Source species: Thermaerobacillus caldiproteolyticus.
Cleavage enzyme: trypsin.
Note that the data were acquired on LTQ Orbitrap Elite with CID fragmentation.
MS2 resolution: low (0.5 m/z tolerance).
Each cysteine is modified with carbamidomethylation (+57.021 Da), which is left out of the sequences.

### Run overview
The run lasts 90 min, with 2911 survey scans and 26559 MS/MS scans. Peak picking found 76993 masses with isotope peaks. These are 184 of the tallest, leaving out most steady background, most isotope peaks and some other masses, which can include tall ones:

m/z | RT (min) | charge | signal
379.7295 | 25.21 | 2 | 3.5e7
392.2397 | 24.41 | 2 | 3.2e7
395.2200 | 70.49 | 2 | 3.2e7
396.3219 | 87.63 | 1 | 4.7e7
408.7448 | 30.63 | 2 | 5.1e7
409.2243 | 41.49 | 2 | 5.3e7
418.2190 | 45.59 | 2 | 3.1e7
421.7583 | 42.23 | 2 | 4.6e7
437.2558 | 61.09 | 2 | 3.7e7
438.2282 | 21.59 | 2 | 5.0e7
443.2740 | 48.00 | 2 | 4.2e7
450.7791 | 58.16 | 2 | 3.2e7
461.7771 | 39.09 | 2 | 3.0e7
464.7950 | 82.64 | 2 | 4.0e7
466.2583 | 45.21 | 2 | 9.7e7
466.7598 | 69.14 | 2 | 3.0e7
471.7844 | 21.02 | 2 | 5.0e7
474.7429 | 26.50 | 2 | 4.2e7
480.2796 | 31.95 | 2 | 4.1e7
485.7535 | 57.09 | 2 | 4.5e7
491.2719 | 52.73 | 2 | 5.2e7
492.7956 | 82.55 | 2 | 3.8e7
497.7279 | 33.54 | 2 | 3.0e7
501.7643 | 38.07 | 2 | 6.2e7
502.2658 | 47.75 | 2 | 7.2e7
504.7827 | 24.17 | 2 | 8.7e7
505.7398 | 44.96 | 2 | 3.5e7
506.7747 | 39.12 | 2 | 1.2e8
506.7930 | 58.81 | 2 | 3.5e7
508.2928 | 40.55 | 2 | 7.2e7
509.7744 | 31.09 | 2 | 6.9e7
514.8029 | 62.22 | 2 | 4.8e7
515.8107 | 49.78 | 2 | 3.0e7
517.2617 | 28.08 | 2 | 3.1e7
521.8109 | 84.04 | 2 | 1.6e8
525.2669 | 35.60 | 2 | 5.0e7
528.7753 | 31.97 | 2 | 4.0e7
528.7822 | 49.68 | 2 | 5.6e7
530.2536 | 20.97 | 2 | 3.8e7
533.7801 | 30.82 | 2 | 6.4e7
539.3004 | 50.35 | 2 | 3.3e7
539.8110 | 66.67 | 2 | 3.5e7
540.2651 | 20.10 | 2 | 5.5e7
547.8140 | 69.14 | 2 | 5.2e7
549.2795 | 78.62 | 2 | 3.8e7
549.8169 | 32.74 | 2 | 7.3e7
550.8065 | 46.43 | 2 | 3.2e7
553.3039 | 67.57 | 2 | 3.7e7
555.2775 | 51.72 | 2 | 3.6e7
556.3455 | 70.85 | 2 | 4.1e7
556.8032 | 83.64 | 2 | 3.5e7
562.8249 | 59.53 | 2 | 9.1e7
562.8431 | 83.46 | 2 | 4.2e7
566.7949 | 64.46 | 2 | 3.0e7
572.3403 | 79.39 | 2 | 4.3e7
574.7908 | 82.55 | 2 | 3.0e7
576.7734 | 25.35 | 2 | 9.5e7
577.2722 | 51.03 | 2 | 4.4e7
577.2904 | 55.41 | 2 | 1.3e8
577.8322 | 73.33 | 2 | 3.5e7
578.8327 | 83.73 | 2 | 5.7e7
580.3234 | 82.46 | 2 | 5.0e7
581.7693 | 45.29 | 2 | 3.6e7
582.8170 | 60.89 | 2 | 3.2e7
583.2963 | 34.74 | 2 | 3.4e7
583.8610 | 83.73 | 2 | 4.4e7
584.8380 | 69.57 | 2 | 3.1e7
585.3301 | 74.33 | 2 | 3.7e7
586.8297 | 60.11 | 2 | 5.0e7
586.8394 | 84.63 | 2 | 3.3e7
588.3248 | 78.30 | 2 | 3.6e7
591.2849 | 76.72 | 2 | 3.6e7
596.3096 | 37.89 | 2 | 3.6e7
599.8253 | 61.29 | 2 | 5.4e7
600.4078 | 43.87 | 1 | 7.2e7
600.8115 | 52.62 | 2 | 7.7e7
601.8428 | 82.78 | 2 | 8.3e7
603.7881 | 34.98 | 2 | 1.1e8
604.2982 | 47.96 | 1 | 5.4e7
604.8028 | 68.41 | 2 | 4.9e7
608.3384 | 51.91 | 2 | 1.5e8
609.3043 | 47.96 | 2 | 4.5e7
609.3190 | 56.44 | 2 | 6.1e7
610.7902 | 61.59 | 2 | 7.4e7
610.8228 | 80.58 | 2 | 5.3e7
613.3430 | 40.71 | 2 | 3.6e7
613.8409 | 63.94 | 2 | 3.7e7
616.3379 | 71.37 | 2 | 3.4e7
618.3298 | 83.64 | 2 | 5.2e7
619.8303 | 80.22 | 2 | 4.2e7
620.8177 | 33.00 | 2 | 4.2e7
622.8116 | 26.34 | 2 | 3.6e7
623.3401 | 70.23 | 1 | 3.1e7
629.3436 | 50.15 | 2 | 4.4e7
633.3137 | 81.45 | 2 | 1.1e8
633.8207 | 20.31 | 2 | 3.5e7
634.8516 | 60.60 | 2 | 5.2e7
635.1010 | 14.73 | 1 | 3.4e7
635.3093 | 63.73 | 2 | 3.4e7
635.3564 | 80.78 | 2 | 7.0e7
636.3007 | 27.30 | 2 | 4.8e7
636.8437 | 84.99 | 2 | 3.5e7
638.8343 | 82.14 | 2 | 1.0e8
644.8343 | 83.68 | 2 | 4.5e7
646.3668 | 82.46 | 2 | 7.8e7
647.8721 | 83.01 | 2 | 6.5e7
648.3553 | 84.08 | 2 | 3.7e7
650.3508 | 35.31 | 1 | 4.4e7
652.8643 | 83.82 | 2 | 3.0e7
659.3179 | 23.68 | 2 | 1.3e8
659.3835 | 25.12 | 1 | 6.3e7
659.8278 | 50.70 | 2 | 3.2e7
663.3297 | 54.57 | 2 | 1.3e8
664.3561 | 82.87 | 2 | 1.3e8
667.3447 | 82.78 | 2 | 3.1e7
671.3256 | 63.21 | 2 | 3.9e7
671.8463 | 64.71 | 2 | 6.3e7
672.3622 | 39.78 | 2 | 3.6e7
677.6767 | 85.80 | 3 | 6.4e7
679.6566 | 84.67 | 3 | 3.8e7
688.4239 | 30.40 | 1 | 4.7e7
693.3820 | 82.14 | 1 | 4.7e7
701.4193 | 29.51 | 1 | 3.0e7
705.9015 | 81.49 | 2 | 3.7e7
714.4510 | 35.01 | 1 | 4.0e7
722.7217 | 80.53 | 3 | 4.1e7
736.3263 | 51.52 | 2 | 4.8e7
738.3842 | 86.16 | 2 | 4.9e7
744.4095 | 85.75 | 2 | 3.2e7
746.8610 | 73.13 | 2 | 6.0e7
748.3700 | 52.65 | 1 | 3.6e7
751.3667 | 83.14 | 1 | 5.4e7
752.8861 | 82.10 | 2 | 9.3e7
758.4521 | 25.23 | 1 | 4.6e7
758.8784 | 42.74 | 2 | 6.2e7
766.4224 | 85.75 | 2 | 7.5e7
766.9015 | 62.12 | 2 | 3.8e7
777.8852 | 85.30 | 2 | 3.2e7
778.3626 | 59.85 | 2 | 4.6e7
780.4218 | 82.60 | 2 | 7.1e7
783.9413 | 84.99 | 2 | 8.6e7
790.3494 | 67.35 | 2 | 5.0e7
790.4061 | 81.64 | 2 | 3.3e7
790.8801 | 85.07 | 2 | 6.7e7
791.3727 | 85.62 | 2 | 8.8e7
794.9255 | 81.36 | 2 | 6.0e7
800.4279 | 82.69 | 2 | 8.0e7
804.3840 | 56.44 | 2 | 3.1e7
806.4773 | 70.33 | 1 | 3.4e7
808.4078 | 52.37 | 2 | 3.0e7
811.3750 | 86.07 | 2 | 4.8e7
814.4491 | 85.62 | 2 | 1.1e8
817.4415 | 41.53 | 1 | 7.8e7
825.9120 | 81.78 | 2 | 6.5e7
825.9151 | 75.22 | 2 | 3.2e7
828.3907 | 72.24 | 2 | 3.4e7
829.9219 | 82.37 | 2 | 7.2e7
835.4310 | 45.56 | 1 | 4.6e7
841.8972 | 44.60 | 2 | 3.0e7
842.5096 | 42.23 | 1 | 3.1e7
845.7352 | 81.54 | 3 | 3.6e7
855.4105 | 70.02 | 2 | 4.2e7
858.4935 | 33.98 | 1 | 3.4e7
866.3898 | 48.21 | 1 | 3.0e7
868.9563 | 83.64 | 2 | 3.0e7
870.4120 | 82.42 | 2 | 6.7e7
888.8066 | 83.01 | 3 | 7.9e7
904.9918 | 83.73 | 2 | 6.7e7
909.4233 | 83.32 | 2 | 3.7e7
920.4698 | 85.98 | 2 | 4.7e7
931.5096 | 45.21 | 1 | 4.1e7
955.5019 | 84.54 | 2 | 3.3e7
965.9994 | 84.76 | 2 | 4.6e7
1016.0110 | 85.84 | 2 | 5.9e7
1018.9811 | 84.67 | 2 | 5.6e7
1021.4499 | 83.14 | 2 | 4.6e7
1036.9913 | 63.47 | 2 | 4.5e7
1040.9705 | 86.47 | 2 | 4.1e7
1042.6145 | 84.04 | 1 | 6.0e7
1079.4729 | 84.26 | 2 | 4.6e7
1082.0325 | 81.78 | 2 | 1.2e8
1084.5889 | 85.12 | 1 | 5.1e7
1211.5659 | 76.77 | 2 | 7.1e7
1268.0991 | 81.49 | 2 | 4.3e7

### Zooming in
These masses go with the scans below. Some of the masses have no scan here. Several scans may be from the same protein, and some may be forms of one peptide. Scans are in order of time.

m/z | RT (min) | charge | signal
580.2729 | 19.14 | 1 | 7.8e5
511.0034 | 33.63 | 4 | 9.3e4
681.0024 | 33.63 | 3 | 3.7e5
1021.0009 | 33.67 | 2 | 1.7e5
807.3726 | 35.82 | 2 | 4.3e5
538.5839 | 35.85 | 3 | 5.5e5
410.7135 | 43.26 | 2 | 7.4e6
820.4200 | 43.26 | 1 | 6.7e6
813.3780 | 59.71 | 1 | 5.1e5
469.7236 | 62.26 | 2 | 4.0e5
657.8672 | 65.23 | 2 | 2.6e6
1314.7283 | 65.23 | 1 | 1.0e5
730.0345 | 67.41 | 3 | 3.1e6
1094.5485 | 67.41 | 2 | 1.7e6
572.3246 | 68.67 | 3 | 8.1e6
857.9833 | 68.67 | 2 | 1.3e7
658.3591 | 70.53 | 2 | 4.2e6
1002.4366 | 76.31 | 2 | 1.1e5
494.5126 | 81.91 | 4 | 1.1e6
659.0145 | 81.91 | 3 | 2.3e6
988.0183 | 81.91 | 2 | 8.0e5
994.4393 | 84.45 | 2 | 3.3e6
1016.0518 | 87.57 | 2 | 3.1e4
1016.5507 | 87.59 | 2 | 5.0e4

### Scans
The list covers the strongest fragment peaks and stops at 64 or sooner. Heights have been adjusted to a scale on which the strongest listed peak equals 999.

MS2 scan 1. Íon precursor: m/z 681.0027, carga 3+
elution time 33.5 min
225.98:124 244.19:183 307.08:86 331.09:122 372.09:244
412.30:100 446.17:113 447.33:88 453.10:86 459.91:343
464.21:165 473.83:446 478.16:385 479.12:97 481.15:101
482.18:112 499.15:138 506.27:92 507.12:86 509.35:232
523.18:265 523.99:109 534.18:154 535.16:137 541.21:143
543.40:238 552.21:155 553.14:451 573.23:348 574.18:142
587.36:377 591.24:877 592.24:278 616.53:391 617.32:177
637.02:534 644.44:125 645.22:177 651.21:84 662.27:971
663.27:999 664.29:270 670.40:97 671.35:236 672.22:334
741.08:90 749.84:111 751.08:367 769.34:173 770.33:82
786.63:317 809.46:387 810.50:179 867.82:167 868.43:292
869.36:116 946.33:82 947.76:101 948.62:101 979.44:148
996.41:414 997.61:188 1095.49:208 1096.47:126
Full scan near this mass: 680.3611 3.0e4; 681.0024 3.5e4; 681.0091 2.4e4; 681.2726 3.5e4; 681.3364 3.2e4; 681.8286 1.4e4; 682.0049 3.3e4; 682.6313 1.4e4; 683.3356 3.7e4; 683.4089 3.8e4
Best candidate: LTGRDEHHVQVVEAYCK
Confidence: near certain
Source protein: Aconitate hydratase (HNR31_003237, A0A7V9Z9G2, Thermaerobacillus caldiproteolyticus)
Peak identities: 307.08 [y(2)], 541.21 [y(4)], 670.40 [y(5)], 769.34 [y(6)], 868.43 [y(7)], 996.41 [y(8)], 499.15 [y(8)(2+)], 1095.49 [y(9)], 616.53 [y(10)(2+)], 749.84 [y(12)(2+)], 543.40 [b(5)], 672.22 [b(6)], 809.46 [b(7)], 946.33 [b(8)], 473.83 [b(8)(2+)], 587.36 [b(10)(2+)], 637.02 [b(11)(2+)], 751.08 [b(13)(2+)], 786.63 [b(14)(2+)], 867.82 [b(15)(2+)], 244.19 [a(3)], 523.18 [b(9)(2+) or y(4)-H2O], 770.33 [y(6) iso1], 810.50 [b(7) iso1], 869.36 [y(7) iso1], 997.61 [y(8) iso1], 1096.47 [y(9) iso1]

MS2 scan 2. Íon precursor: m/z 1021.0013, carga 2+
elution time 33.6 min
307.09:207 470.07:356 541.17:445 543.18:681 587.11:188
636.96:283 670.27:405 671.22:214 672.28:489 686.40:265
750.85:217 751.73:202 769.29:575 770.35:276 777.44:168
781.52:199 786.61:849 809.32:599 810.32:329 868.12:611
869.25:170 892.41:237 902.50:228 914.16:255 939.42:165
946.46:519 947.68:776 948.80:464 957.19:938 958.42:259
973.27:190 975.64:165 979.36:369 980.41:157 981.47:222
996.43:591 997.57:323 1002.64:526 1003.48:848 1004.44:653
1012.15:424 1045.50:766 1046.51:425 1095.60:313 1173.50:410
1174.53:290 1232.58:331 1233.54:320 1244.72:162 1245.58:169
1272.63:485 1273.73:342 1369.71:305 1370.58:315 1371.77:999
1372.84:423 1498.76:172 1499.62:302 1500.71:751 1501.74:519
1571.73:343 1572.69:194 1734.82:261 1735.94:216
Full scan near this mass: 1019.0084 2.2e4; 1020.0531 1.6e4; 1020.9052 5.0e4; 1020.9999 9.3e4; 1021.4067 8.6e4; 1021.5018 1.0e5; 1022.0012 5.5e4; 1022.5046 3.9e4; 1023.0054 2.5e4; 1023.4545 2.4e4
The same neutral mass as scan 1, at another charge and at about the same time. Shared peaks include that scan's b(13)(2+), b(15)(2+), y(2), y(4), y(5), y(6), y(8) and y(9).
Best candidate: LTGRDEHHVQVVEAYCK
Confidence: near certain
Source protein: Aconitate hydratase (HNR31_003237, A0A7V9Z9G2, Thermaerobacillus caldiproteolyticus)
Peak identities: 307.09 [y(2)], 470.07 [y(3)], 541.17 [y(4)], 670.27 [y(5)], 769.29 [y(6)], 996.43 [y(8)], 1095.60 [y(9)], 1232.58 [y(10)], 1369.71 [y(11)], 1498.76 [y(12)], 914.16 [y(15)(2+)], 543.18 [b(5)], 672.28 [b(6)], 809.32 [b(7)], 946.46 [b(8)], 1045.50 [b(9)], 1173.50 [b(10)], 1272.63 [b(11)], 636.96 [b(11)(2+)], 1371.77 [b(12)], 686.40 [b(12)(2+)], 1500.71 [b(13)], 750.85 [b(13)(2+)], 1571.73 [b(14)], 1734.82 [b(15)], 868.12 [b(15)(2+)], 1012.15 [parent-H2O(2+)], 671.22 [y(5) iso1], 770.35 [y(6) iso1], 810.32 [b(7) iso1], 997.57 [y(8) iso1], 1046.51 [b(9) iso1], 1174.53 [b(10) iso1], 1233.54 [y(10) iso1], 1273.73 [b(11) iso1], 1370.58 [y(11) iso1], 1372.84 [b(12) iso1], 1501.74 [b(13) iso1], 1572.69 [b(14) iso1], 1735.94 [b(15) iso1]

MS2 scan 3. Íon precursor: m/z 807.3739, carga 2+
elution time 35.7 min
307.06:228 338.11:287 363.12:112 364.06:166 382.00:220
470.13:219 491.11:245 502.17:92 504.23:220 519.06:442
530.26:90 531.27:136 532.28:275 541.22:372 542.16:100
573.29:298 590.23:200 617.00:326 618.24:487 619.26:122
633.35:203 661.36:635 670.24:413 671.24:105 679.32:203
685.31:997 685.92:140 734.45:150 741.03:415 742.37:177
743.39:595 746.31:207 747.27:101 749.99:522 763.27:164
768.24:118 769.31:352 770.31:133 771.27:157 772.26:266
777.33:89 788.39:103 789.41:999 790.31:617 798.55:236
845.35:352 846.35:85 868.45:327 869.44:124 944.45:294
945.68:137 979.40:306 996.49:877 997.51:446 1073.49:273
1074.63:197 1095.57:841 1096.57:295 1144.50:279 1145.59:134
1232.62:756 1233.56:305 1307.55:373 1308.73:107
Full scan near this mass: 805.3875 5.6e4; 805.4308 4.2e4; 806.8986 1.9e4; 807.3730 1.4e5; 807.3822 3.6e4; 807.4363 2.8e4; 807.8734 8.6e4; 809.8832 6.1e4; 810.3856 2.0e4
Compared with scan 1, this peptide measures about 427.25 Da lighter. Shared peaks include scan 1's y(4), y(5), y(6), y(7), y(8), y(9), y(10)(2+) and y(12)(2+). Moved by the same mass: scan 1's b(7) to 382.00 (b(3) here), b(8) to 519.06 (b(4) here).
Best candidate: DEHHVQVVEAYCK
Confidence: near certain
Source protein: Aconitate hydratase (HNR31_003237, A0A7V9Z9G2, Thermaerobacillus caldiproteolyticus)
Peak identities: 307.06 [y(2)], 470.13 [y(3)], 541.22 [y(4)], 670.24 [y(5)], 769.31 [y(6)], 868.45 [y(7)], 996.49 [y(8)], 1095.57 [y(9)], 1232.62 [y(10)], 617.00 [y(10)(2+)], 685.31 [y(11)(2+)], 749.99 [y(12)(2+)], 382.00 [b(3)], 519.06 [b(4)], 618.24 [b(5)], 746.31 [b(6)], 845.35 [b(7)], 944.45 [b(8)], 1073.49 [b(9)], 1144.50 [b(10)], 1307.55 [b(11)], 734.45 [b(12)(2+)], 364.06 [b(3)-H2O], 491.11 [a(4)], 590.23 [a(5)], 798.55 [parent-H2O(2+)], 542.16 [y(4) iso1], 619.26 [b(5) iso1], 671.24 [y(5) iso1], 747.27 [b(6) iso1], 770.31 [y(6) iso1], 846.35 [b(7) iso1], 869.44 [y(7) iso1], 997.51 [y(8) iso1], 1074.63 [b(9) iso1], 1096.57 [y(9) iso1], 1145.59 [b(10) iso1], 1233.56 [y(10) iso1], 1308.73 [b(11) iso1]

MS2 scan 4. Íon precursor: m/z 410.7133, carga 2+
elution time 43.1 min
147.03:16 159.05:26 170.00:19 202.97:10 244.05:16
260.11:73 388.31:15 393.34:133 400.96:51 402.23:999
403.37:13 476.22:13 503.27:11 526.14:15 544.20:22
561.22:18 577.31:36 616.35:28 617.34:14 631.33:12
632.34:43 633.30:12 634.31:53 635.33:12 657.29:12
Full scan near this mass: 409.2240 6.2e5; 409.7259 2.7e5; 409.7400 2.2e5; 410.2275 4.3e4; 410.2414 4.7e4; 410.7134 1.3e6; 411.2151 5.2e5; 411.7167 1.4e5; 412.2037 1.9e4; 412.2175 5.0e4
Best candidate: WGTSELK
Confidence: near certain
Source protein: Aconitate hydratase (HNR31_003237, A0A7V9Z9G2, Thermaerobacillus caldiproteolyticus)
Peak identities: 147.03 [y(1)], 260.11 [y(2)], 577.31 [y(5)], 634.31 [y(6)], 561.22 [b(5)], 616.35 [y(6)-H2O], 544.20 [b(5)-NH3], 635.33 [y(6) iso1]

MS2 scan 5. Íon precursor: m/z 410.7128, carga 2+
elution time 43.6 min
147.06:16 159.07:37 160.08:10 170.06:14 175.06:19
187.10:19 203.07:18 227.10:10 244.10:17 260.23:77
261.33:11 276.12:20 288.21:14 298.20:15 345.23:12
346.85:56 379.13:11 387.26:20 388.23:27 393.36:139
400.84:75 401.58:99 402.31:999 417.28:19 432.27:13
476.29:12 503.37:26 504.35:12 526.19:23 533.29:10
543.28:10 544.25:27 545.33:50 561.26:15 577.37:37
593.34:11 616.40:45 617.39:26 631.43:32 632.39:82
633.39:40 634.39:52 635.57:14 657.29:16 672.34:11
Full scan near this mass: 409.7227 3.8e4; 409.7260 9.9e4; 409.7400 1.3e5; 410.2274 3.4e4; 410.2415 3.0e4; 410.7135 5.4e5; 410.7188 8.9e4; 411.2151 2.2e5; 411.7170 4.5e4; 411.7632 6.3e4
Same precursor as scan 4. The peaks in common include scan 4's y(2), y(5) and y(6).
Best candidate: WGTSELK
Confidence: near certain
Source protein: Aconitate hydratase (HNR31_003237, A0A7V9Z9G2, Thermaerobacillus caldiproteolyticus)
Peak identities: 260.23 [y(2)], 577.37 [y(5)], 634.39 [y(6)], 616.40 [y(6)-H2O], 401.58 [parent-H2O(2+)], 635.57 [y(6) iso1]

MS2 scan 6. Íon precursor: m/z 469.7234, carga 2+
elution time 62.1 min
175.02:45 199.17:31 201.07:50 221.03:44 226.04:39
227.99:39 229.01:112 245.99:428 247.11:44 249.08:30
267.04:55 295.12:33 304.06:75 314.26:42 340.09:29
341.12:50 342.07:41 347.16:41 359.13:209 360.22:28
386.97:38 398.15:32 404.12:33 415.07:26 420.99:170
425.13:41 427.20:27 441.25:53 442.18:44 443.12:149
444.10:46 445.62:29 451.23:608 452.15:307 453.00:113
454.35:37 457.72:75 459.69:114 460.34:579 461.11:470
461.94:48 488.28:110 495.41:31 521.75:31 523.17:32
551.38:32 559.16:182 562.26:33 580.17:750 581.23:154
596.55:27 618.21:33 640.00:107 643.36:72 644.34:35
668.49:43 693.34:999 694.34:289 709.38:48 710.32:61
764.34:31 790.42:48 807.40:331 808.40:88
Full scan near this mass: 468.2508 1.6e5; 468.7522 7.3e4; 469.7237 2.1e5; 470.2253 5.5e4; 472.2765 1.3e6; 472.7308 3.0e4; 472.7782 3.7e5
Best candidate: MNLEFER
Confidence: near certain
Source protein: Aconitate hydratase (HNR31_003237, A0A7V9Z9G2, Thermaerobacillus caldiproteolyticus)
Peak identities: 175.02 [y(1)], 304.06 [y(2)], 451.23 [y(3)], 580.17 [y(4)], 693.34 [y(5)], 807.40 [y(6)], 245.99 [b(2)], 359.13 [b(3)], 488.28 [b(4)], 764.34 [b(6)], 562.26 [y(4)-H2O], 227.99 [b(2)-H2O], 229.01 [b(2)-NH3], 341.12 [b(3)-H2O], 618.21 [b(5)-NH3], 460.34 [parent-H2O(2+)], 360.22 [b(3) iso1], 581.23 [y(4) iso1], 694.34 [y(5) iso1], 808.40 [y(6) iso1]

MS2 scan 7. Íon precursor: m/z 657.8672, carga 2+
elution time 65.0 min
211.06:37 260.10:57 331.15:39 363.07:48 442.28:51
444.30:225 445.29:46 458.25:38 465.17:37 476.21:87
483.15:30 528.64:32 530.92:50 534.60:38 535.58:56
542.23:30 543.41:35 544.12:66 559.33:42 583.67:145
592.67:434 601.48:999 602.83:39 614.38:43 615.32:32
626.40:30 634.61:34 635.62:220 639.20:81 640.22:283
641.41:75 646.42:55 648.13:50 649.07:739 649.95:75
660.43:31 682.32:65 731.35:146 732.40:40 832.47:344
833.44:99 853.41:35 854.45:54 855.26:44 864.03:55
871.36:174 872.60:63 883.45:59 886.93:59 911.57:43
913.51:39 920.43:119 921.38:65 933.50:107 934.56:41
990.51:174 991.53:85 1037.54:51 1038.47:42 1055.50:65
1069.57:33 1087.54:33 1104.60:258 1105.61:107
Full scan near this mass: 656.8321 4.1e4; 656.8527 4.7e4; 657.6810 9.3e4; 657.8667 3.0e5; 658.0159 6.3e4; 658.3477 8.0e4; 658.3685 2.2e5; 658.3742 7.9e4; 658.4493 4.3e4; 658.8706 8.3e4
Best candidate: LPNGTTATDLALK
Confidence: near certain
Source protein: Aconitate hydratase (HNR31_003237, A0A7V9Z9G2, Thermaerobacillus caldiproteolyticus)
Peak identities: 260.10 [y(2)], 331.15 [y(3)], 444.30 [y(4)], 559.33 [y(5)], 660.43 [y(6)], 731.35 [y(7)], 832.47 [y(8)], 933.50 [y(9)], 990.51 [y(10)], 1104.60 [y(11)], 601.48 [y(12)(2+)], 211.06 [b(2)], 483.15 [b(5)], 871.36 [b(9)], 1055.50 [b(11)], 542.23 [y(5)-NH3], 1087.54 [y(11)-NH3], 465.17 [b(5)-H2O], 853.41 [b(9)-H2O], 854.45 [b(9)-NH3], 1037.54 [b(11)-H2O], 649.07 [parent-H2O(2+)], 445.29 [y(4) iso1], 732.40 [y(7) iso1], 833.44 [y(8) iso1], 934.56 [y(9) iso1], 991.53 [y(10) iso1], 1105.61 [y(11) iso1]

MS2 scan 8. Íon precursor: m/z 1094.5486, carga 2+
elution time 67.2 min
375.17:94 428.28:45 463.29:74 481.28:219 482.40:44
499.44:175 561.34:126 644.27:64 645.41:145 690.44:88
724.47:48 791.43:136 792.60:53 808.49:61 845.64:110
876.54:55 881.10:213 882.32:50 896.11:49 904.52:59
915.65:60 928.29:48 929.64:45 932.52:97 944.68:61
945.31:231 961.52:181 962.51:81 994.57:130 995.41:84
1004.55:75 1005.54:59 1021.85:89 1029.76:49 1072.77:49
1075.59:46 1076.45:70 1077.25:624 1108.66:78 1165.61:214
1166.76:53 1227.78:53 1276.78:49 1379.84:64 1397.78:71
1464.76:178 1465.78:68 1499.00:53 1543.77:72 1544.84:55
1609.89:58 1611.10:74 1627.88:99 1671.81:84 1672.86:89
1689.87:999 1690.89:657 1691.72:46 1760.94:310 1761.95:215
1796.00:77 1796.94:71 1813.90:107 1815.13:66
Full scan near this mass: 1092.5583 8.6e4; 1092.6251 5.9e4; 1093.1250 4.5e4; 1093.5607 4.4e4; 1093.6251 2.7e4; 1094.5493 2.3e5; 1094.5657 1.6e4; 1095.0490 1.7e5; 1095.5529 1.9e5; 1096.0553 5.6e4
Best candidate: EAVKAPQGNQGFGLTEADLDK
Confidence: near certain
Source protein: Aconitate hydratase (HNR31_003237, A0A7V9Z9G2, Thermaerobacillus caldiproteolyticus)
Peak identities: 375.17 [y(3)], 561.34 [y(5)], 690.44 [y(6)], 791.43 [y(7)], 904.52 [y(8)], 961.52 [y(9)], 1108.66 [y(10)], 1165.61 [y(11)], 1464.76 [y(14)], 1689.87 [y(16)], 845.64 [y(16)(2+)], 1760.94 [y(17)], 881.10 [y(17)(2+)], 945.31 [y(18)(2+)], 994.57 [y(19)(2+)], 428.28 [b(4)], 499.44 [b(5)], 724.47 [b(7)], 1227.78 [b(12)], 1397.78 [b(14)], 1499.00 [b(15)], 1627.88 [b(16)], 1813.90 [b(18)], 1276.78 [y(12)-NH3], 1671.81 [y(16)-H2O], 481.28 [b(5)-H2O], 1379.84 [b(14)-H2O], 1609.89 [b(16)-H2O], 1796.00 [b(18)-H2O], 792.60 [y(7) iso1], 962.51 [y(9) iso1], 1166.76 [y(11) iso1], 1465.78 [y(14) iso1], 1690.89 [y(16) iso1], 1761.95 [y(17) iso1]

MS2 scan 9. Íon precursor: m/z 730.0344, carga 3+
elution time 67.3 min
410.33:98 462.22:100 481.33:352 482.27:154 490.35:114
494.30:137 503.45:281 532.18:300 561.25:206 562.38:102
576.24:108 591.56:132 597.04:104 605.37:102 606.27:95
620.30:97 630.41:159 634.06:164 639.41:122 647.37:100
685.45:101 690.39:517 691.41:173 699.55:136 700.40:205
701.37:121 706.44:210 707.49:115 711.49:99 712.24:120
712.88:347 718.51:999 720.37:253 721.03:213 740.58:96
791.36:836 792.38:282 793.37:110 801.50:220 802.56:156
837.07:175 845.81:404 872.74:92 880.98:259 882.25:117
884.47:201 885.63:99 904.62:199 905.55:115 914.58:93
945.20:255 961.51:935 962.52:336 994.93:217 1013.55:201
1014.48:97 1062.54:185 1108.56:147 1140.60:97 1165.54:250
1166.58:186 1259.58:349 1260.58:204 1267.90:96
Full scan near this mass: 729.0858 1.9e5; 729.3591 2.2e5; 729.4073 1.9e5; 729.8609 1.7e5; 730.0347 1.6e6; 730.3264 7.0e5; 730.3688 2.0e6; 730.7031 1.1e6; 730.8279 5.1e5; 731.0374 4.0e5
The same neutral mass as scan 8, at another charge and at about the same time. Shared peaks include scan 8's y(6), y(7), y(9), y(10), y(11), y(16)(2+), y(17)(2+) and y(18)(2+).
Best candidate: EAVKAPQGNQGFGLTEADLDK
Confidence: near certain
Source protein: Aconitate hydratase (HNR31_003237, A0A7V9Z9G2, Thermaerobacillus caldiproteolyticus)
Peak identities: 490.35 [y(4)], 561.25 [y(5)], 690.39 [y(6)], 791.36 [y(7)], 961.51 [y(9)], 1108.56 [y(10)], 1165.54 [y(11)], 647.37 [y(12)(2+)], 845.81 [y(16)(2+)], 880.98 [y(17)(2+)], 945.20 [y(18)(2+)], 699.55 [b(14)(2+)], 503.45 [b(10)-H2O(2+)], 1062.54 [b(11)-H2O], 481.33 [y(9)(2+) or b(5)-H2O], 562.38 [y(5) iso1], 691.41 [y(6) iso1], 792.38 [y(7) iso1], 962.52 [y(9) iso1], 1166.58 [y(11) iso1]

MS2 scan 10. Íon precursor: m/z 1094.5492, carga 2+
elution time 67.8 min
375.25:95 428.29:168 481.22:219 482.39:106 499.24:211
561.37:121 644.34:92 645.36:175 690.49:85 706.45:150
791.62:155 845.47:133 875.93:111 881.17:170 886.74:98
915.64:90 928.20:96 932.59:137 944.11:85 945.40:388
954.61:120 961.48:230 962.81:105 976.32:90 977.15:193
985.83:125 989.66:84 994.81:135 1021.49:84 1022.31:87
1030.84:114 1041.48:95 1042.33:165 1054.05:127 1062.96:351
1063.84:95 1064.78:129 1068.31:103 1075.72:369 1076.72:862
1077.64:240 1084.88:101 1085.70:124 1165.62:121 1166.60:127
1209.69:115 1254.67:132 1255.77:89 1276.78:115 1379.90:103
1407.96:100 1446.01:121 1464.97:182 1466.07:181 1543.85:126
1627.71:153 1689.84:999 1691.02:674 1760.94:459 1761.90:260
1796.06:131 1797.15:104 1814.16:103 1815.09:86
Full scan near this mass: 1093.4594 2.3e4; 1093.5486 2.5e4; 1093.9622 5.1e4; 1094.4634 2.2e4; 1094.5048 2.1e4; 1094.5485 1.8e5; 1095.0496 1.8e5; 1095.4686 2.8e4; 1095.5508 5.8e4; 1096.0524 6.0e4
The same precursor as scan 8. Shared peaks include that scan's y(11), y(14), y(16), y(16)(2+), y(17), y(17)(2+), y(18)(2+) and y(19)(2+).
Best candidate: EAVKAPQGNQGFGLTEADLDK
Confidence: near certain
Source protein: Aconitate hydratase (HNR31_003237, A0A7V9Z9G2, Thermaerobacillus caldiproteolyticus)
Peak identities: 375.25 [y(3)], 561.37 [y(5)], 690.49 [y(6)], 791.62 [y(7)], 961.48 [y(9)], 1165.62 [y(11)], 1407.96 [y(13)], 1464.97 [y(14)], 1689.84 [y(16)], 845.47 [y(16)(2+)], 1760.94 [y(17)], 881.17 [y(17)(2+)], 945.40 [y(18)(2+)], 994.81 [y(19)(2+)], 428.29 [b(4)], 499.24 [b(5)], 1627.71 [b(16)], 481.22 [b(5)-H2O], 706.45 [b(7)-H2O], 1209.69 [b(12)-H2O], 1085.70 [parent-H2O(2+)], 1466.07 [y(14) iso1], 1691.02 [y(16) iso1], 1761.90 [y(17) iso1]

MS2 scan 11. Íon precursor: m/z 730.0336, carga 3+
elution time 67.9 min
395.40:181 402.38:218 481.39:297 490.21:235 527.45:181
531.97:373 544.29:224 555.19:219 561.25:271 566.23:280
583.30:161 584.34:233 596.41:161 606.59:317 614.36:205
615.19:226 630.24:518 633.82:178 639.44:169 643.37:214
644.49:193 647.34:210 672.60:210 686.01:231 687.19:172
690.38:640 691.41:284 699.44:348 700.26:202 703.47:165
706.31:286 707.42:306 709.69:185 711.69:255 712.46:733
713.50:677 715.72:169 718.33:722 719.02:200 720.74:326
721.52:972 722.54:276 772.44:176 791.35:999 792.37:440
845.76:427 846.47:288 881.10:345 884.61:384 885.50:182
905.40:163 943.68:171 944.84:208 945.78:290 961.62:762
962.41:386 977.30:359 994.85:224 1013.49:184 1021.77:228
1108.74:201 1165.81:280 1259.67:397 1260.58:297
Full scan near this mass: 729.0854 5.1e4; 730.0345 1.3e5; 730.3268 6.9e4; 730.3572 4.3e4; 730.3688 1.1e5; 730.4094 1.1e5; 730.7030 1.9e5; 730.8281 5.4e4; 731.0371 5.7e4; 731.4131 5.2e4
Same precursor as scan 9. Shared peaks include scan 9's y(6), y(7), y(9), y(10), y(11), y(12)(2+), y(16)(2+) and y(17)(2+).
Best candidate: EAVKAPQGNQGFGLTEADLDK
Confidence: near certain
Source protein: Aconitate hydratase (HNR31_003237, A0A7V9Z9G2, Thermaerobacillus caldiproteolyticus)
Peak identities: 490.21 [y(4)], 561.25 [y(5)], 690.38 [y(6)], 791.35 [y(7)], 961.62 [y(9)], 1108.74 [y(10)], 555.19 [y(10)(2+)], 1165.81 [y(11)], 583.30 [y(11)(2+)], 647.34 [y(12)(2+)], 845.76 [y(16)(2+)], 881.10 [y(17)(2+)], 994.85 [y(19)(2+)], 596.41 [b(6)], 614.36 [b(12)(2+)], 699.44 [b(14)(2+)], 1021.77 [b(20)(2+)], 544.29 [y(5)-NH3], 531.97 [b(11)-H2O(2+)], 481.39 [b(5)-H2O or y(9)(2+)], 691.41 [y(6) iso1], 792.37 [y(7) iso1]

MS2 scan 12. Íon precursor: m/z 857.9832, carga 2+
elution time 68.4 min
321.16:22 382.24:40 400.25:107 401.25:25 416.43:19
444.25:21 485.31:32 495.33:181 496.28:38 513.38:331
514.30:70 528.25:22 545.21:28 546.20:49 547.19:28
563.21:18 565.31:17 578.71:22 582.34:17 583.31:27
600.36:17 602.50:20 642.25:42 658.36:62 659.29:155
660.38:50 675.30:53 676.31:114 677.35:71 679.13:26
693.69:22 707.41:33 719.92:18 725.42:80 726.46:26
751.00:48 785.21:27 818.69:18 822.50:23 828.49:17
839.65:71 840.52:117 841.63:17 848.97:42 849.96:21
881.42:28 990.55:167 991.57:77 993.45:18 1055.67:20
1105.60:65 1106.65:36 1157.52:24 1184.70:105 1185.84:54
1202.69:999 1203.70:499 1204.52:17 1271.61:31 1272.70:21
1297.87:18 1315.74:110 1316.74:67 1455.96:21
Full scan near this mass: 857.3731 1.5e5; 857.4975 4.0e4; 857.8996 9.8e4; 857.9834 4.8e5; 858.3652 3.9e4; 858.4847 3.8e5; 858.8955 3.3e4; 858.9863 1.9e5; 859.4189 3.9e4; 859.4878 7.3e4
Compared with scan 7, this peptide measures about 400.23 Da heavier. The peaks in common include scan 7's y(4), y(6) and y(10). Shifted by that mass: that scan's b(9) to 1271.61 (b(13) here).
Best candidate: LTGKLPN(deam)GTTATDLALK
Confidence: very likely
Source protein: Aconitate hydratase (HNR31_003237, A0A7V9Z9G2, Thermaerobacillus caldiproteolyticus)
Peak identities: 444.25 [y(4)], 660.38 [y(6)], 990.55 [y(10)], 1105.60 [y(11)], 1202.69 [y(12)], 1315.74 [y(13)], 658.36 [y(13)(2+)], 751.00 [y(15)(2+)], 400.25 [b(4)], 513.38 [b(5)], 725.42 [b(7)], 1055.67 [b(11)], 1271.61 [b(13)], 1184.70 [y(12)-H2O], 382.24 [b(4)-H2O], 495.33 [b(5)-H2O], 707.41 [b(7)-H2O], 485.31 [a(5)], 848.97 [parent-H2O(2+)], 401.25 [b(4) iso1], 514.30 [b(5) iso1], 726.46 [b(7) iso1], 991.57 [y(10) iso1], 1106.65 [y(11) iso1], 1185.84 [y(12)-H2O iso1], 1203.70 [y(12) iso1], 1272.70 [b(13) iso1], 1316.74 [y(13) iso1]

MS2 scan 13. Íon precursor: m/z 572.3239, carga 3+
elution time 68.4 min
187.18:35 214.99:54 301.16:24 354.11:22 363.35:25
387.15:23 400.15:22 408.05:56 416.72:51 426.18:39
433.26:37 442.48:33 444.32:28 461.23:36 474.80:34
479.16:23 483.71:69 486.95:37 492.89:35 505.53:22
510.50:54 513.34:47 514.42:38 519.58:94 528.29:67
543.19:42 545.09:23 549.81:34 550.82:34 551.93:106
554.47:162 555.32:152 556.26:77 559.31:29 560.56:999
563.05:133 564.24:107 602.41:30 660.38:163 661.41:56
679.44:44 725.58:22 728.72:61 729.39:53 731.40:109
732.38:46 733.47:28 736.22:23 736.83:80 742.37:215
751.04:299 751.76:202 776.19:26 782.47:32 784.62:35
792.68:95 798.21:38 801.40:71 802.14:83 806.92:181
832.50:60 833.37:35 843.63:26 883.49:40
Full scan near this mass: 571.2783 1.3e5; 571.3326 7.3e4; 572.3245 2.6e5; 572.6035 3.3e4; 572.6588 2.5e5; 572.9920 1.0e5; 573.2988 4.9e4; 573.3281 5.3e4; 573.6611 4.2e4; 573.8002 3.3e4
The same neutral mass as scan 12, in a different charge state and at about the same time. Shared peaks include that scan's b(4), b(5), y(4), y(6) and y(15)(2+).
Best candidate: LTGKLPN(deam)GTTATDLALK
Confidence: very likely
Source protein: Aconitate hydratase (HNR31_003237, A0A7V9Z9G2, Thermaerobacillus caldiproteolyticus)
Peak identities: 444.32 [y(4)], 559.31 [y(5)], 660.38 [y(6)], 731.40 [y(7)], 832.50 [y(8)], 751.04 [y(15)(2+)], 214.99 [b(2)], 400.15 [b(4)], 513.34 [b(5)], 782.47 [b(8)], 883.49 [b(9)], 792.68 [y(16)-H2O(2+)], 187.18 [a(2)], 742.37 [y(15)-NH3(2+) or y(15)-H2O(2+)], 661.41 [y(6) iso1], 732.38 [y(7) iso1], 833.37 [y(8) iso1]

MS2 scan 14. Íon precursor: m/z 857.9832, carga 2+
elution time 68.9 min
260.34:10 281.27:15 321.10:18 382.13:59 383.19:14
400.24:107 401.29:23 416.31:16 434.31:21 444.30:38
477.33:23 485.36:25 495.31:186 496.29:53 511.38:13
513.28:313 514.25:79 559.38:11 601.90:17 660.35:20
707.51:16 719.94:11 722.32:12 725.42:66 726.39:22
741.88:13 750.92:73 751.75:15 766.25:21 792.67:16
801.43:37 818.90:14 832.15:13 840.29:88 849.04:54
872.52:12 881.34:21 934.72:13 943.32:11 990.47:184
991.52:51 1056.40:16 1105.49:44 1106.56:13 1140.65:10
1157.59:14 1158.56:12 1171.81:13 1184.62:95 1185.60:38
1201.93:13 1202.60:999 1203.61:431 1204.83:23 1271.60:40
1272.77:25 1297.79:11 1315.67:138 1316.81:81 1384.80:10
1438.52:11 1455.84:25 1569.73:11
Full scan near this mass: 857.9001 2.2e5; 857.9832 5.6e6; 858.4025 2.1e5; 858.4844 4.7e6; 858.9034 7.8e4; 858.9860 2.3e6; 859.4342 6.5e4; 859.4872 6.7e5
The same precursor as scan 12. Shared peaks include that scan's b(13), y(4), y(6), y(10), y(11), y(12), y(13) and y(15)(2+).
Best candidate: LTGKLPN(deam)GTTATDLALK
Confidence: very likely
Source protein: Aconitate hydratase (HNR31_003237, A0A7V9Z9G2, Thermaerobacillus caldiproteolyticus)
Peak identities: 444.30 [y(4)], 660.35 [y(6)], 990.47 [y(10)], 1105.49 [y(11)], 1202.60 [y(12)], 1315.67 [y(13)], 750.92 [y(15)(2+)], 801.43 [y(16)(2+)], 400.24 [b(4)], 513.28 [b(5)], 725.42 [b(7)], 1271.60 [b(13)], 1455.84 [b(15)], 1184.62 [y(12)-H2O], 382.13 [b(4)-H2O], 495.31 [b(5)-H2O], 485.36 [a(5)], 849.04 [parent-H2O(2+)], 401.29 [b(4) iso1], 514.25 [b(5) iso1], 726.39 [b(7) iso1], 991.52 [y(10) iso1], 1106.56 [y(11) iso1], 1203.61 [y(12) iso1], 1272.77 [b(13) iso1], 1316.81 [y(13) iso1]

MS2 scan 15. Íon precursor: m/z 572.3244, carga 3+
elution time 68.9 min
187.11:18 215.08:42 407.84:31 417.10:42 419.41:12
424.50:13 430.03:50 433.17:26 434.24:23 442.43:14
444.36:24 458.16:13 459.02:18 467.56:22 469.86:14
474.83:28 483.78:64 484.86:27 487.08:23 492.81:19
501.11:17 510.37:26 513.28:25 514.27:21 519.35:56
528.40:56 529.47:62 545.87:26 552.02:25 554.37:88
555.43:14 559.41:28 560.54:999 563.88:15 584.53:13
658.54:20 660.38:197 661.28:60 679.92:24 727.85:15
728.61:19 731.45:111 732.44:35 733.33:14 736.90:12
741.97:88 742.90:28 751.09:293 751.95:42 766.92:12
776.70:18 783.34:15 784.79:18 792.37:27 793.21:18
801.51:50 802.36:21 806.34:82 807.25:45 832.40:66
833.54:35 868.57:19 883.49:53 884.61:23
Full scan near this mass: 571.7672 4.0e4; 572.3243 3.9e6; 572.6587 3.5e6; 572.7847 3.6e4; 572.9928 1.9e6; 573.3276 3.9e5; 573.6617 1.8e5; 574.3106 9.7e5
Same neutral mass as scan 12, at another charge. The peaks in common include that scan's b(5), y(4), y(6) and y(15)(2+).
Best candidate: LTGKLPN(deam)GTTATDLALK
Confidence: very likely
Source protein: Aconitate hydratase (HNR31_003237, A0A7V9Z9G2, Thermaerobacillus caldiproteolyticus)
Peak identities: 444.36 [y(4)], 559.41 [y(5)], 660.38 [y(6)], 731.45 [y(7)], 832.40 [y(8)], 751.09 [y(15)(2+)], 801.51 [y(16)(2+)], 215.08 [b(2)], 513.28 [b(5)], 883.49 [b(9)], 528.40 [b(11)(2+)], 741.97 [y(15)-H2O(2+)], 661.28 [y(6) iso1], 732.44 [y(7) iso1], 833.54 [y(8) iso1], 884.61 [b(9) iso1]

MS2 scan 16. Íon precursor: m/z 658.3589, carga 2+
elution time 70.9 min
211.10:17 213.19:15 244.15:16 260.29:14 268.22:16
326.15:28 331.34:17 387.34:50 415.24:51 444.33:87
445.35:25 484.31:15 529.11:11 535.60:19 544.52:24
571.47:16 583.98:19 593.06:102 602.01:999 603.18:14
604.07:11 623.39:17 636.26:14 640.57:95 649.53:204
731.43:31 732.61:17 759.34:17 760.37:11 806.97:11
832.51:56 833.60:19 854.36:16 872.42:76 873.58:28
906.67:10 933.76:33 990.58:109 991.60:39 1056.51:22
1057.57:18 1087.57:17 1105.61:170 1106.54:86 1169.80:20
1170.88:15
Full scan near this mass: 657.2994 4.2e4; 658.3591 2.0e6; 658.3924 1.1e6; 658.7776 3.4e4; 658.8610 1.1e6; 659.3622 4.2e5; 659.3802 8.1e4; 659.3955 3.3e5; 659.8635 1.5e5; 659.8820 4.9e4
Against scan 7, this peptide measures about 0.98 Da heavier. Shared peaks include scan 7's y(4), y(7), y(8) and y(10).
Best candidate: LPN(deam)GTTATDLALK
Confidence: near certain
Source protein: Aconitate hydratase (HNR31_003237, A0A7V9Z9G2, Thermaerobacillus caldiproteolyticus)
Peak identities: 444.33 [y(4)], 731.43 [y(7)], 832.51 [y(8)], 990.58 [y(10)], 1105.61 [y(11)], 602.01 [y(12)(2+)], 326.15 [b(3)], 872.42 [b(9)], 1056.51 [b(11)], 544.52 [y(11)-H2O(2+)], 593.06 [y(12)-H2O(2+)], 649.53 [parent-H2O(2+)], 445.35 [y(4) iso1], 732.61 [y(7) iso1], 833.60 [y(8) iso1], 873.58 [b(9) iso1], 991.60 [y(10) iso1], 1057.57 [b(11) iso1], 1106.54 [y(11) iso1]

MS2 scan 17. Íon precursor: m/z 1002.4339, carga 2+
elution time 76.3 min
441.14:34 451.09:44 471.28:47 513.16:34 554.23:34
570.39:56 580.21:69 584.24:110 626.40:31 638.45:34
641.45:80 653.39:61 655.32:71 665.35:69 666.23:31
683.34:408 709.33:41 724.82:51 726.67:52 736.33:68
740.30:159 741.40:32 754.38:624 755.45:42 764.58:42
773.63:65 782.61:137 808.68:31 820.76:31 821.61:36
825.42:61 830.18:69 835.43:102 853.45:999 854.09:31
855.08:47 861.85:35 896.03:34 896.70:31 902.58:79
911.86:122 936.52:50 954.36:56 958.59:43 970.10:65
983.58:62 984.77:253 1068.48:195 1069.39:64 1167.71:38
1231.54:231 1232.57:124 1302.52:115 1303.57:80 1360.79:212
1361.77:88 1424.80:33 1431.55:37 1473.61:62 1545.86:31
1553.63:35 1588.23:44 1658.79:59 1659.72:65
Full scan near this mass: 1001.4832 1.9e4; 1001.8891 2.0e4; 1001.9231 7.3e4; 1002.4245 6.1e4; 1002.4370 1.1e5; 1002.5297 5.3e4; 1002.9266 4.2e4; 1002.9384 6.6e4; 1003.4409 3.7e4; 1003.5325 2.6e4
Compared with scan 6, this peptide measures about 1065.42 Da heavier. The peaks in common include that scan's y(3) and y(4). Shifted by that mass: scan 6's b(3) to 1424.80 (b(13) here), b(4) to 1553.63 (b(14) here).
Best candidate: AGTDDALEYNM(ox)NLEFER
Confidence: near certain
Source protein: Aconitate hydratase (HNR31_003237, A0A7V9Z9G2, Thermaerobacillus caldiproteolyticus)
Peak identities: 451.09 [y(3)], 580.21 [y(4)], 954.36 [y(7)], 1068.48 [y(8)], 1231.54 [y(9)], 1360.79 [y(10)], 1473.61 [y(11)], 1424.80 [b(13)], 1553.63 [b(14)], 513.16 [b(6)-H2O], 626.40 [b(7)-H2O], 1069.39 [y(8) iso1], 1232.57 [y(9) iso1], 1361.77 [y(10) iso1]

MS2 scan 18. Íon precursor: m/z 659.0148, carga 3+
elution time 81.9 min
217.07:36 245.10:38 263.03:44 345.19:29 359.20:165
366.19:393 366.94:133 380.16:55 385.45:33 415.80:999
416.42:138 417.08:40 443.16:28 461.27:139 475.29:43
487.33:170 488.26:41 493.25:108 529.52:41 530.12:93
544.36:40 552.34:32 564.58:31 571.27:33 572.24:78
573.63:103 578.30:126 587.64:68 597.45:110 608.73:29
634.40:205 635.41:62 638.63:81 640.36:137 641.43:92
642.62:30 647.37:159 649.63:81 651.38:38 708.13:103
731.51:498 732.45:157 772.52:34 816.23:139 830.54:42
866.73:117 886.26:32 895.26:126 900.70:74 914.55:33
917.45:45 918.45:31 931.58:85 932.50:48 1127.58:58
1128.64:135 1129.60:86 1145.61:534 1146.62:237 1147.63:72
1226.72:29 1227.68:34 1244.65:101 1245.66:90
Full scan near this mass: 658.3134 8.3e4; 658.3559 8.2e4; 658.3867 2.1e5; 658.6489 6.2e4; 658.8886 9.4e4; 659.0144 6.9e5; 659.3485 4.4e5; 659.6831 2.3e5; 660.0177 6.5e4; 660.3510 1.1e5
Best candidate: WGTSELKDIDVPFKPSR
Confidence: near certain
Source protein: Aconitate hydratase (HNR31_003237, A0A7V9Z9G2, Thermaerobacillus caldiproteolyticus)
Peak identities: 359.20 [y(3)], 487.33 [y(4)], 634.40 [y(5)], 731.51 [y(6)], 366.19 [y(6)(2+)], 830.54 [y(7)], 415.80 [y(7)(2+)], 530.12 [y(9)(2+)], 587.64 [y(10)(2+)], 651.38 [y(11)(2+)], 708.13 [y(12)(2+)], 772.52 [y(13)(2+)], 816.23 [y(14)(2+)], 866.73 [y(15)(2+)], 895.26 [y(16)(2+)], 345.19 [b(3)], 917.45 [b(8)], 1145.61 [b(10)], 573.63 [b(10)(2+)], 1244.65 [b(11)], 245.10 [y(2)-NH3], 1127.58 [b(10)-H2O], 1226.72 [b(11)-H2O], 578.30 [y(15)(3+) or y(10)-H2O(2+)], 488.26 [y(4) iso1], 635.41 [y(5) iso1], 732.45 [y(6) iso1], 918.45 [b(8) iso1], 1146.62 [b(10) iso1], 1245.66 [b(11) iso1]

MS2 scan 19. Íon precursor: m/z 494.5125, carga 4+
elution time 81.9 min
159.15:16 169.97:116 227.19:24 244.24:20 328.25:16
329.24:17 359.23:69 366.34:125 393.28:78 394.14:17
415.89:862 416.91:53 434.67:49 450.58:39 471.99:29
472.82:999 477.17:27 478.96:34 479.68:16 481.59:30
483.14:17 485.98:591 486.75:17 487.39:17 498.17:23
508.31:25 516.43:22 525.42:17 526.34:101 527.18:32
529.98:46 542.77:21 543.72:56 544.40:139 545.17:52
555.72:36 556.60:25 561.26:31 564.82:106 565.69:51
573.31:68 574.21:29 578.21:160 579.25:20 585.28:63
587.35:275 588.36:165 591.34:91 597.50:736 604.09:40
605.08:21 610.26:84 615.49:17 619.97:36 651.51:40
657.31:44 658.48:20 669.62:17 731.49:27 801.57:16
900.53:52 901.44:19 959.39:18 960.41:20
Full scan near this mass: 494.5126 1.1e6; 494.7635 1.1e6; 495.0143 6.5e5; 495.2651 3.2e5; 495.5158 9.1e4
Same neutral mass as scan 18, in a different charge state and at about the same time. Recurring here: scan 18's b(10)(2+), y(3), y(6), y(6)(2+), y(7)(2+), y(9)(2+), y(10)(2+) and y(11)(2+).
Best candidate: WGTSELKDIDVPFKPSR
Confidence: near certain
Source protein: Aconitate hydratase (HNR31_003237, A0A7V9Z9G2, Thermaerobacillus caldiproteolyticus)
Peak identities: 359.23 [y(3)], 731.49 [y(6)], 366.34 [y(6)(2+)], 415.89 [y(7)(2+)], 529.98 [y(9)(2+)], 587.35 [y(10)(2+)], 651.51 [y(11)(2+)], 544.40 [y(14)(3+)], 561.26 [b(5)], 573.31 [b(10)(2+)], 578.21 [y(15)(3+) or y(10)-H2O(2+)], 591.34 [y(16)-H2O(3+) or y(16)-NH3(3+)]

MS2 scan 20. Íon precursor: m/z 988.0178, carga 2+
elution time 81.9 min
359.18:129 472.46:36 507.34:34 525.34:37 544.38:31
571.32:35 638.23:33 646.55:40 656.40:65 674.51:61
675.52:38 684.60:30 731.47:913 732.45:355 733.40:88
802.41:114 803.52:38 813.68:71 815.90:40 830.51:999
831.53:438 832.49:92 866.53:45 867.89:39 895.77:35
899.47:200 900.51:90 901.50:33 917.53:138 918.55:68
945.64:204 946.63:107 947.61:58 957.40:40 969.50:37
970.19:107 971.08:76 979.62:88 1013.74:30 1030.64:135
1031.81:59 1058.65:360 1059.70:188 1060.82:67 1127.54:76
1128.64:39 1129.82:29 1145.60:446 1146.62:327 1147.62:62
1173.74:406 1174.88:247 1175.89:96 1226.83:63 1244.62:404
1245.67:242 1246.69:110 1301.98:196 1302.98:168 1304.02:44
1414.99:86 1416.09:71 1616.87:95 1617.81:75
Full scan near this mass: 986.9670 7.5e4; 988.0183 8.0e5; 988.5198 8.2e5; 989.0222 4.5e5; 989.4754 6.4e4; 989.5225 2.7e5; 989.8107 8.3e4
Same neutral mass as scan 18, in a different charge state and at about the same time. Recurring here: that scan's b(8), b(10), b(11), y(3), y(6), y(7), y(14)(2+) and y(15)(2+).
Best candidate: WGTSELKDIDVPFKPSR
Confidence: near certain
Source protein: Aconitate hydratase (HNR31_003237, A0A7V9Z9G2, Thermaerobacillus caldiproteolyticus)
Peak identities: 359.18 [y(3)], 731.47 [y(6)], 830.51 [y(7)], 945.64 [y(8)], 1058.65 [y(9)], 1173.74 [y(10)], 1414.99 [y(12)], 815.90 [y(14)(2+)], 866.53 [y(15)(2+)], 674.51 [b(6)], 802.41 [b(7)], 917.53 [b(8)], 1030.64 [b(9)], 1145.60 [b(10)], 1244.62 [b(11)], 1616.87 [b(14)], 656.40 [b(6)-H2O], 899.47 [b(8)-H2O], 1127.54 [b(10)-H2O], 732.45 [y(6) iso1], 803.52 [b(7) iso1], 831.53 [y(7) iso1], 918.55 [b(8) iso1], 946.63 [y(8) iso1], 1031.81 [b(9) iso1], 1059.70 [y(9) iso1], 1146.62 [b(10) iso1], 1174.88 [y(10) iso1], 1245.67 [b(11) iso1], 1416.09 [y(12) iso1], 1617.81 [b(14) iso1]

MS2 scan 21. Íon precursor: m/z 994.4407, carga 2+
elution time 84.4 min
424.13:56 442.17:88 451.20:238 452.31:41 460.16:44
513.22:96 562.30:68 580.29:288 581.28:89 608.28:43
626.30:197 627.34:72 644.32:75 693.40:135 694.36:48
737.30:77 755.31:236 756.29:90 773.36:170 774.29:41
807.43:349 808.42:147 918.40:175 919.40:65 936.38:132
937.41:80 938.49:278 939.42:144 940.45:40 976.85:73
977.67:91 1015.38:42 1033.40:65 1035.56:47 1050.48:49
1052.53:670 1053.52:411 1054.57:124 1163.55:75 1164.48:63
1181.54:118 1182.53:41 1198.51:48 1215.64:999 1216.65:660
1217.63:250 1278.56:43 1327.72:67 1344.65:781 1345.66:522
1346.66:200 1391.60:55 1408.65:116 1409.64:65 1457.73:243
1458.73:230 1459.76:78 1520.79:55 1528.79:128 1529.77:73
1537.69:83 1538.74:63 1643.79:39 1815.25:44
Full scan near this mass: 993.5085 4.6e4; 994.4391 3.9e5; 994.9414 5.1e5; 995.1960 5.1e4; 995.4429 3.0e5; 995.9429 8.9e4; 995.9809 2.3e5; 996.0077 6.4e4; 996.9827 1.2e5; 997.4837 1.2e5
Compared with scan 17, this peptide measures about 15.99 Da lighter. Recurring here: that scan's y(3) and y(4). Moved by the same mass: that scan's b(13) to 1408.65, b(14) to 1537.69, y(7) to 938.49, y(8) to 1052.53, y(9) to 1215.64.
Best candidate: AGTDDALEYNMNLEFER
Confidence: near certain
Source protein: Aconitate hydratase (HNR31_003237, A0A7V9Z9G2, Thermaerobacillus caldiproteolyticus)
Peak identities: 451.20 [y(3)], 580.29 [y(4)], 693.40 [y(5)], 807.43 [y(6)], 938.49 [y(7)], 1052.53 [y(8)], 1215.64 [y(9)], 608.28 [y(9)(2+)], 1344.65 [y(10)], 1457.73 [y(11)], 1528.79 [y(12)], 1643.79 [y(13)], 460.16 [b(5)], 644.32 [b(7)], 773.36 [b(8)], 936.38 [b(9)], 1050.48 [b(10)], 1181.54 [b(11)], 1408.65 [b(13)], 1537.69 [b(14)], 562.30 [y(4)-H2O], 1035.56 [y(8)-NH3], 1198.51 [y(9)-NH3], 1327.72 [y(10)-NH3], 442.17 [b(5)-H2O], 513.22 [b(6)-H2O], 626.30 [b(7)-H2O], 755.31 [b(8)-H2O], 918.40 [b(9)-H2O], 1033.40 [b(10)-NH3], 1163.55 [b(11)-H2O], 1278.56 [b(12)-NH3], 1391.60 [b(13)-NH3], 1520.79 [b(14)-NH3], 452.31 [y(3) iso1], 581.28 [y(4) iso1], 694.36 [y(5) iso1], 756.29 [b(8)-H2O iso1], 774.29 [b(8) iso1], 808.42 [y(6) iso1], 919.40 [b(9)-H2O iso1], 937.41 [b(9) iso1], 939.42 [y(7) iso1], 1053.52 [y(8) iso1], 1182.53 [b(11) iso1], 1216.65 [y(9) iso1], 1345.66 [y(10) iso1], 1409.64 [b(13) iso1], 1458.73 [y(11) iso1], 1529.77 [y(12) iso1], 1538.74 [b(14) iso1]

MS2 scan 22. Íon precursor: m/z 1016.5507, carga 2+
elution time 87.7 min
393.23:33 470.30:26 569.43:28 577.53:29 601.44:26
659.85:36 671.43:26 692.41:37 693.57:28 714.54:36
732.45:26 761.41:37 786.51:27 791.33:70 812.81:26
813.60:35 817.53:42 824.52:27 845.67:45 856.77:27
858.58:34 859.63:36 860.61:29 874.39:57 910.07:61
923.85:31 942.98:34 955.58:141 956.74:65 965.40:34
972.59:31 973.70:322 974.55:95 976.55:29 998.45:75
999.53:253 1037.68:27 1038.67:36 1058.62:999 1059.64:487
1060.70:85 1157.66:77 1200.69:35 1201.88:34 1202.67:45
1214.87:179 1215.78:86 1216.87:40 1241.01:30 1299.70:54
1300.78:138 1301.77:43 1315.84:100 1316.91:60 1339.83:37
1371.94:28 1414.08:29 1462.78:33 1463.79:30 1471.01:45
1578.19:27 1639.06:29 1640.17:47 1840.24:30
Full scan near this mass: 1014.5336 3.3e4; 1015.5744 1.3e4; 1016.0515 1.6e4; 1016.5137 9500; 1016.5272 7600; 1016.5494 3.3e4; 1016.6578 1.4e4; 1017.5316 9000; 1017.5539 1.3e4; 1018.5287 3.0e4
Best candidate: VILQDFTGVPAVVDLASMR picked at isotope +1
Confidence: near certain
Source protein: Aconitate hydratase (HNR31_003237, A0A7V9Z9G2, Thermaerobacillus caldiproteolyticus)
Peak identities: 393.23 [y(3)], 577.53 [y(5)], 692.41 [y(6)], 791.33 [y(7)], 1058.62 [y(10)], 1157.66 [y(11)], 1214.87 [y(12)], 1315.84 [y(13)], 1462.78 [y(14)], 910.07 [y(17)(2+)], 569.43 [b(5)], 817.53 [b(7)], 874.39 [b(8)], 973.70 [b(9)], 1339.83 [b(13)], 1639.06 [b(16)], 955.58 [b(9)-H2O], 956.74 [b(9)-H2O iso1], 974.55 [b(9) iso1], 1059.64 [y(10) iso1], 1215.78 [y(12) iso1], 1316.91 [y(13) iso1], 1463.79 [y(14) iso1]

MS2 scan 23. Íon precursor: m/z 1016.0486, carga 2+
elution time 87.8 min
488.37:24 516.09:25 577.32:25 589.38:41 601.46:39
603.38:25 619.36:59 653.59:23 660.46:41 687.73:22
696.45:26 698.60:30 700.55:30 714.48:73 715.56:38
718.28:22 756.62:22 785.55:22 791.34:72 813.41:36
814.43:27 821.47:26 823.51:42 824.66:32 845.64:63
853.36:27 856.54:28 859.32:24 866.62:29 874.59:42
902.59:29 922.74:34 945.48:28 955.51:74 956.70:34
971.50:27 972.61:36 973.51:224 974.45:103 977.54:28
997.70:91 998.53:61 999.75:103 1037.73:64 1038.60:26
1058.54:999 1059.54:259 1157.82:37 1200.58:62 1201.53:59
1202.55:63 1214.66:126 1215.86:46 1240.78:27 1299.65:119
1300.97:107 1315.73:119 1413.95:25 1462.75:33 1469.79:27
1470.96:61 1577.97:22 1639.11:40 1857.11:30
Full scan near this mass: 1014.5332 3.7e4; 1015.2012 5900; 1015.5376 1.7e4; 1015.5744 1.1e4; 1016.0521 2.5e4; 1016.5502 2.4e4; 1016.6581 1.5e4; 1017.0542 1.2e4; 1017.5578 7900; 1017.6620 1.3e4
Best candidate: VILQDFTGVPAVVDLASMR
Confidence: near certain
Source protein: Aconitate hydratase (HNR31_003237, A0A7V9Z9G2, Thermaerobacillus caldiproteolyticus)
Peak identities: 577.32 [y(5)], 791.34 [y(7)], 1058.54 [y(10)], 1214.66 [y(12)], 1315.73 [y(13)], 1462.75 [y(14)], 874.59 [b(8)], 973.51 [b(9)], 1240.78 [b(12)], 1857.11 [b(18)], 856.54 [b(8)-H2O], 955.51 [b(9)-H2O], 956.70 [b(9)-H2O iso1], 974.45 [b(9) iso1], 1059.54 [y(10) iso1]

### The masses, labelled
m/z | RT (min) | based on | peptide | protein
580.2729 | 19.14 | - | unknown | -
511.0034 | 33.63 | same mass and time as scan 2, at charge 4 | LTGRDEHHVQVVEAYCK | Aconitate hydratase (A0A7V9Z9G2)
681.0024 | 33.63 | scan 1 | LTGRDEHHVQVVEAYCK | Aconitate hydratase (A0A7V9Z9G2)
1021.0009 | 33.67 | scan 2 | LTGRDEHHVQVVEAYCK | Aconitate hydratase (A0A7V9Z9G2)
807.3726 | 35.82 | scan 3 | DEHHVQVVEAYCK | Aconitate hydratase (A0A7V9Z9G2)
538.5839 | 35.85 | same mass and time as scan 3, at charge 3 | DEHHVQVVEAYCK | Aconitate hydratase (A0A7V9Z9G2)
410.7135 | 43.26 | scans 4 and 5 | WGTSELK | Aconitate hydratase (A0A7V9Z9G2)
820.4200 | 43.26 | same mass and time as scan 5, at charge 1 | WGTSELK | Aconitate hydratase (A0A7V9Z9G2)
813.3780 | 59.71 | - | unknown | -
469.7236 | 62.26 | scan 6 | MNLEFER | Aconitate hydratase (A0A7V9Z9G2)
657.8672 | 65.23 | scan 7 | LPNGTTATDLALK | Aconitate hydratase (A0A7V9Z9G2)
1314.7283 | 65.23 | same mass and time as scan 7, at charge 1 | LPNGTTATDLALK | Aconitate hydratase (A0A7V9Z9G2)
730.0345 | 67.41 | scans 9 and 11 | EAVKAPQGNQGFGLTEADLDK | Aconitate hydratase (A0A7V9Z9G2)
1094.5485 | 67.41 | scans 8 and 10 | EAVKAPQGNQGFGLTEADLDK | Aconitate hydratase (A0A7V9Z9G2)
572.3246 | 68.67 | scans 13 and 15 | LTGKLPN(deam)GTTATDLALK | Aconitate hydratase (A0A7V9Z9G2)
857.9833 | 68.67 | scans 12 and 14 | LTGKLPN(deam)GTTATDLALK | Aconitate hydratase (A0A7V9Z9G2)
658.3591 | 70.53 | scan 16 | LPN(deam)GTTATDLALK | Aconitate hydratase (A0A7V9Z9G2)
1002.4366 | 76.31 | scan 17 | AGTDDALEYNM(ox)NLEFER | Aconitate hydratase (A0A7V9Z9G2)
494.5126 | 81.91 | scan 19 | WGTSELKDIDVPFKPSR | Aconitate hydratase (A0A7V9Z9G2)
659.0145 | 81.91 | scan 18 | WGTSELKDIDVPFKPSR | Aconitate hydratase (A0A7V9Z9G2)
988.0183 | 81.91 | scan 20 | WGTSELKDIDVPFKPSR | Aconitate hydratase (A0A7V9Z9G2)
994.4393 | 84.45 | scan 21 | AGTDDALEYNMNLEFER | Aconitate hydratase (A0A7V9Z9G2)
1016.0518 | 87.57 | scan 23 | VILQDFTGVPAVVDLASMR | Aconitate hydratase (A0A7V9Z9G2)
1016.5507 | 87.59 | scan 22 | VILQDFTGVPAVVDLASMR picked at isotope +1 | Aconitate hydratase (A0A7V9Z9G2)

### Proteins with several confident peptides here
- Scans 1, 2, 3, 4, 5, 6, 7, 8, 9, 10, 11, 12, 13, 14, 15, 16, 17, 18, 19, 20, 21, 22 and 23: 10 peptides of Aconitate hydratase (HNR31_003237, A0A7V9Z9G2, Thermaerobacillus caldiproteolyticus). These scans cover residues 70-105, 137-153, 256-272, 331-347 and 398-418 of its 903 residues.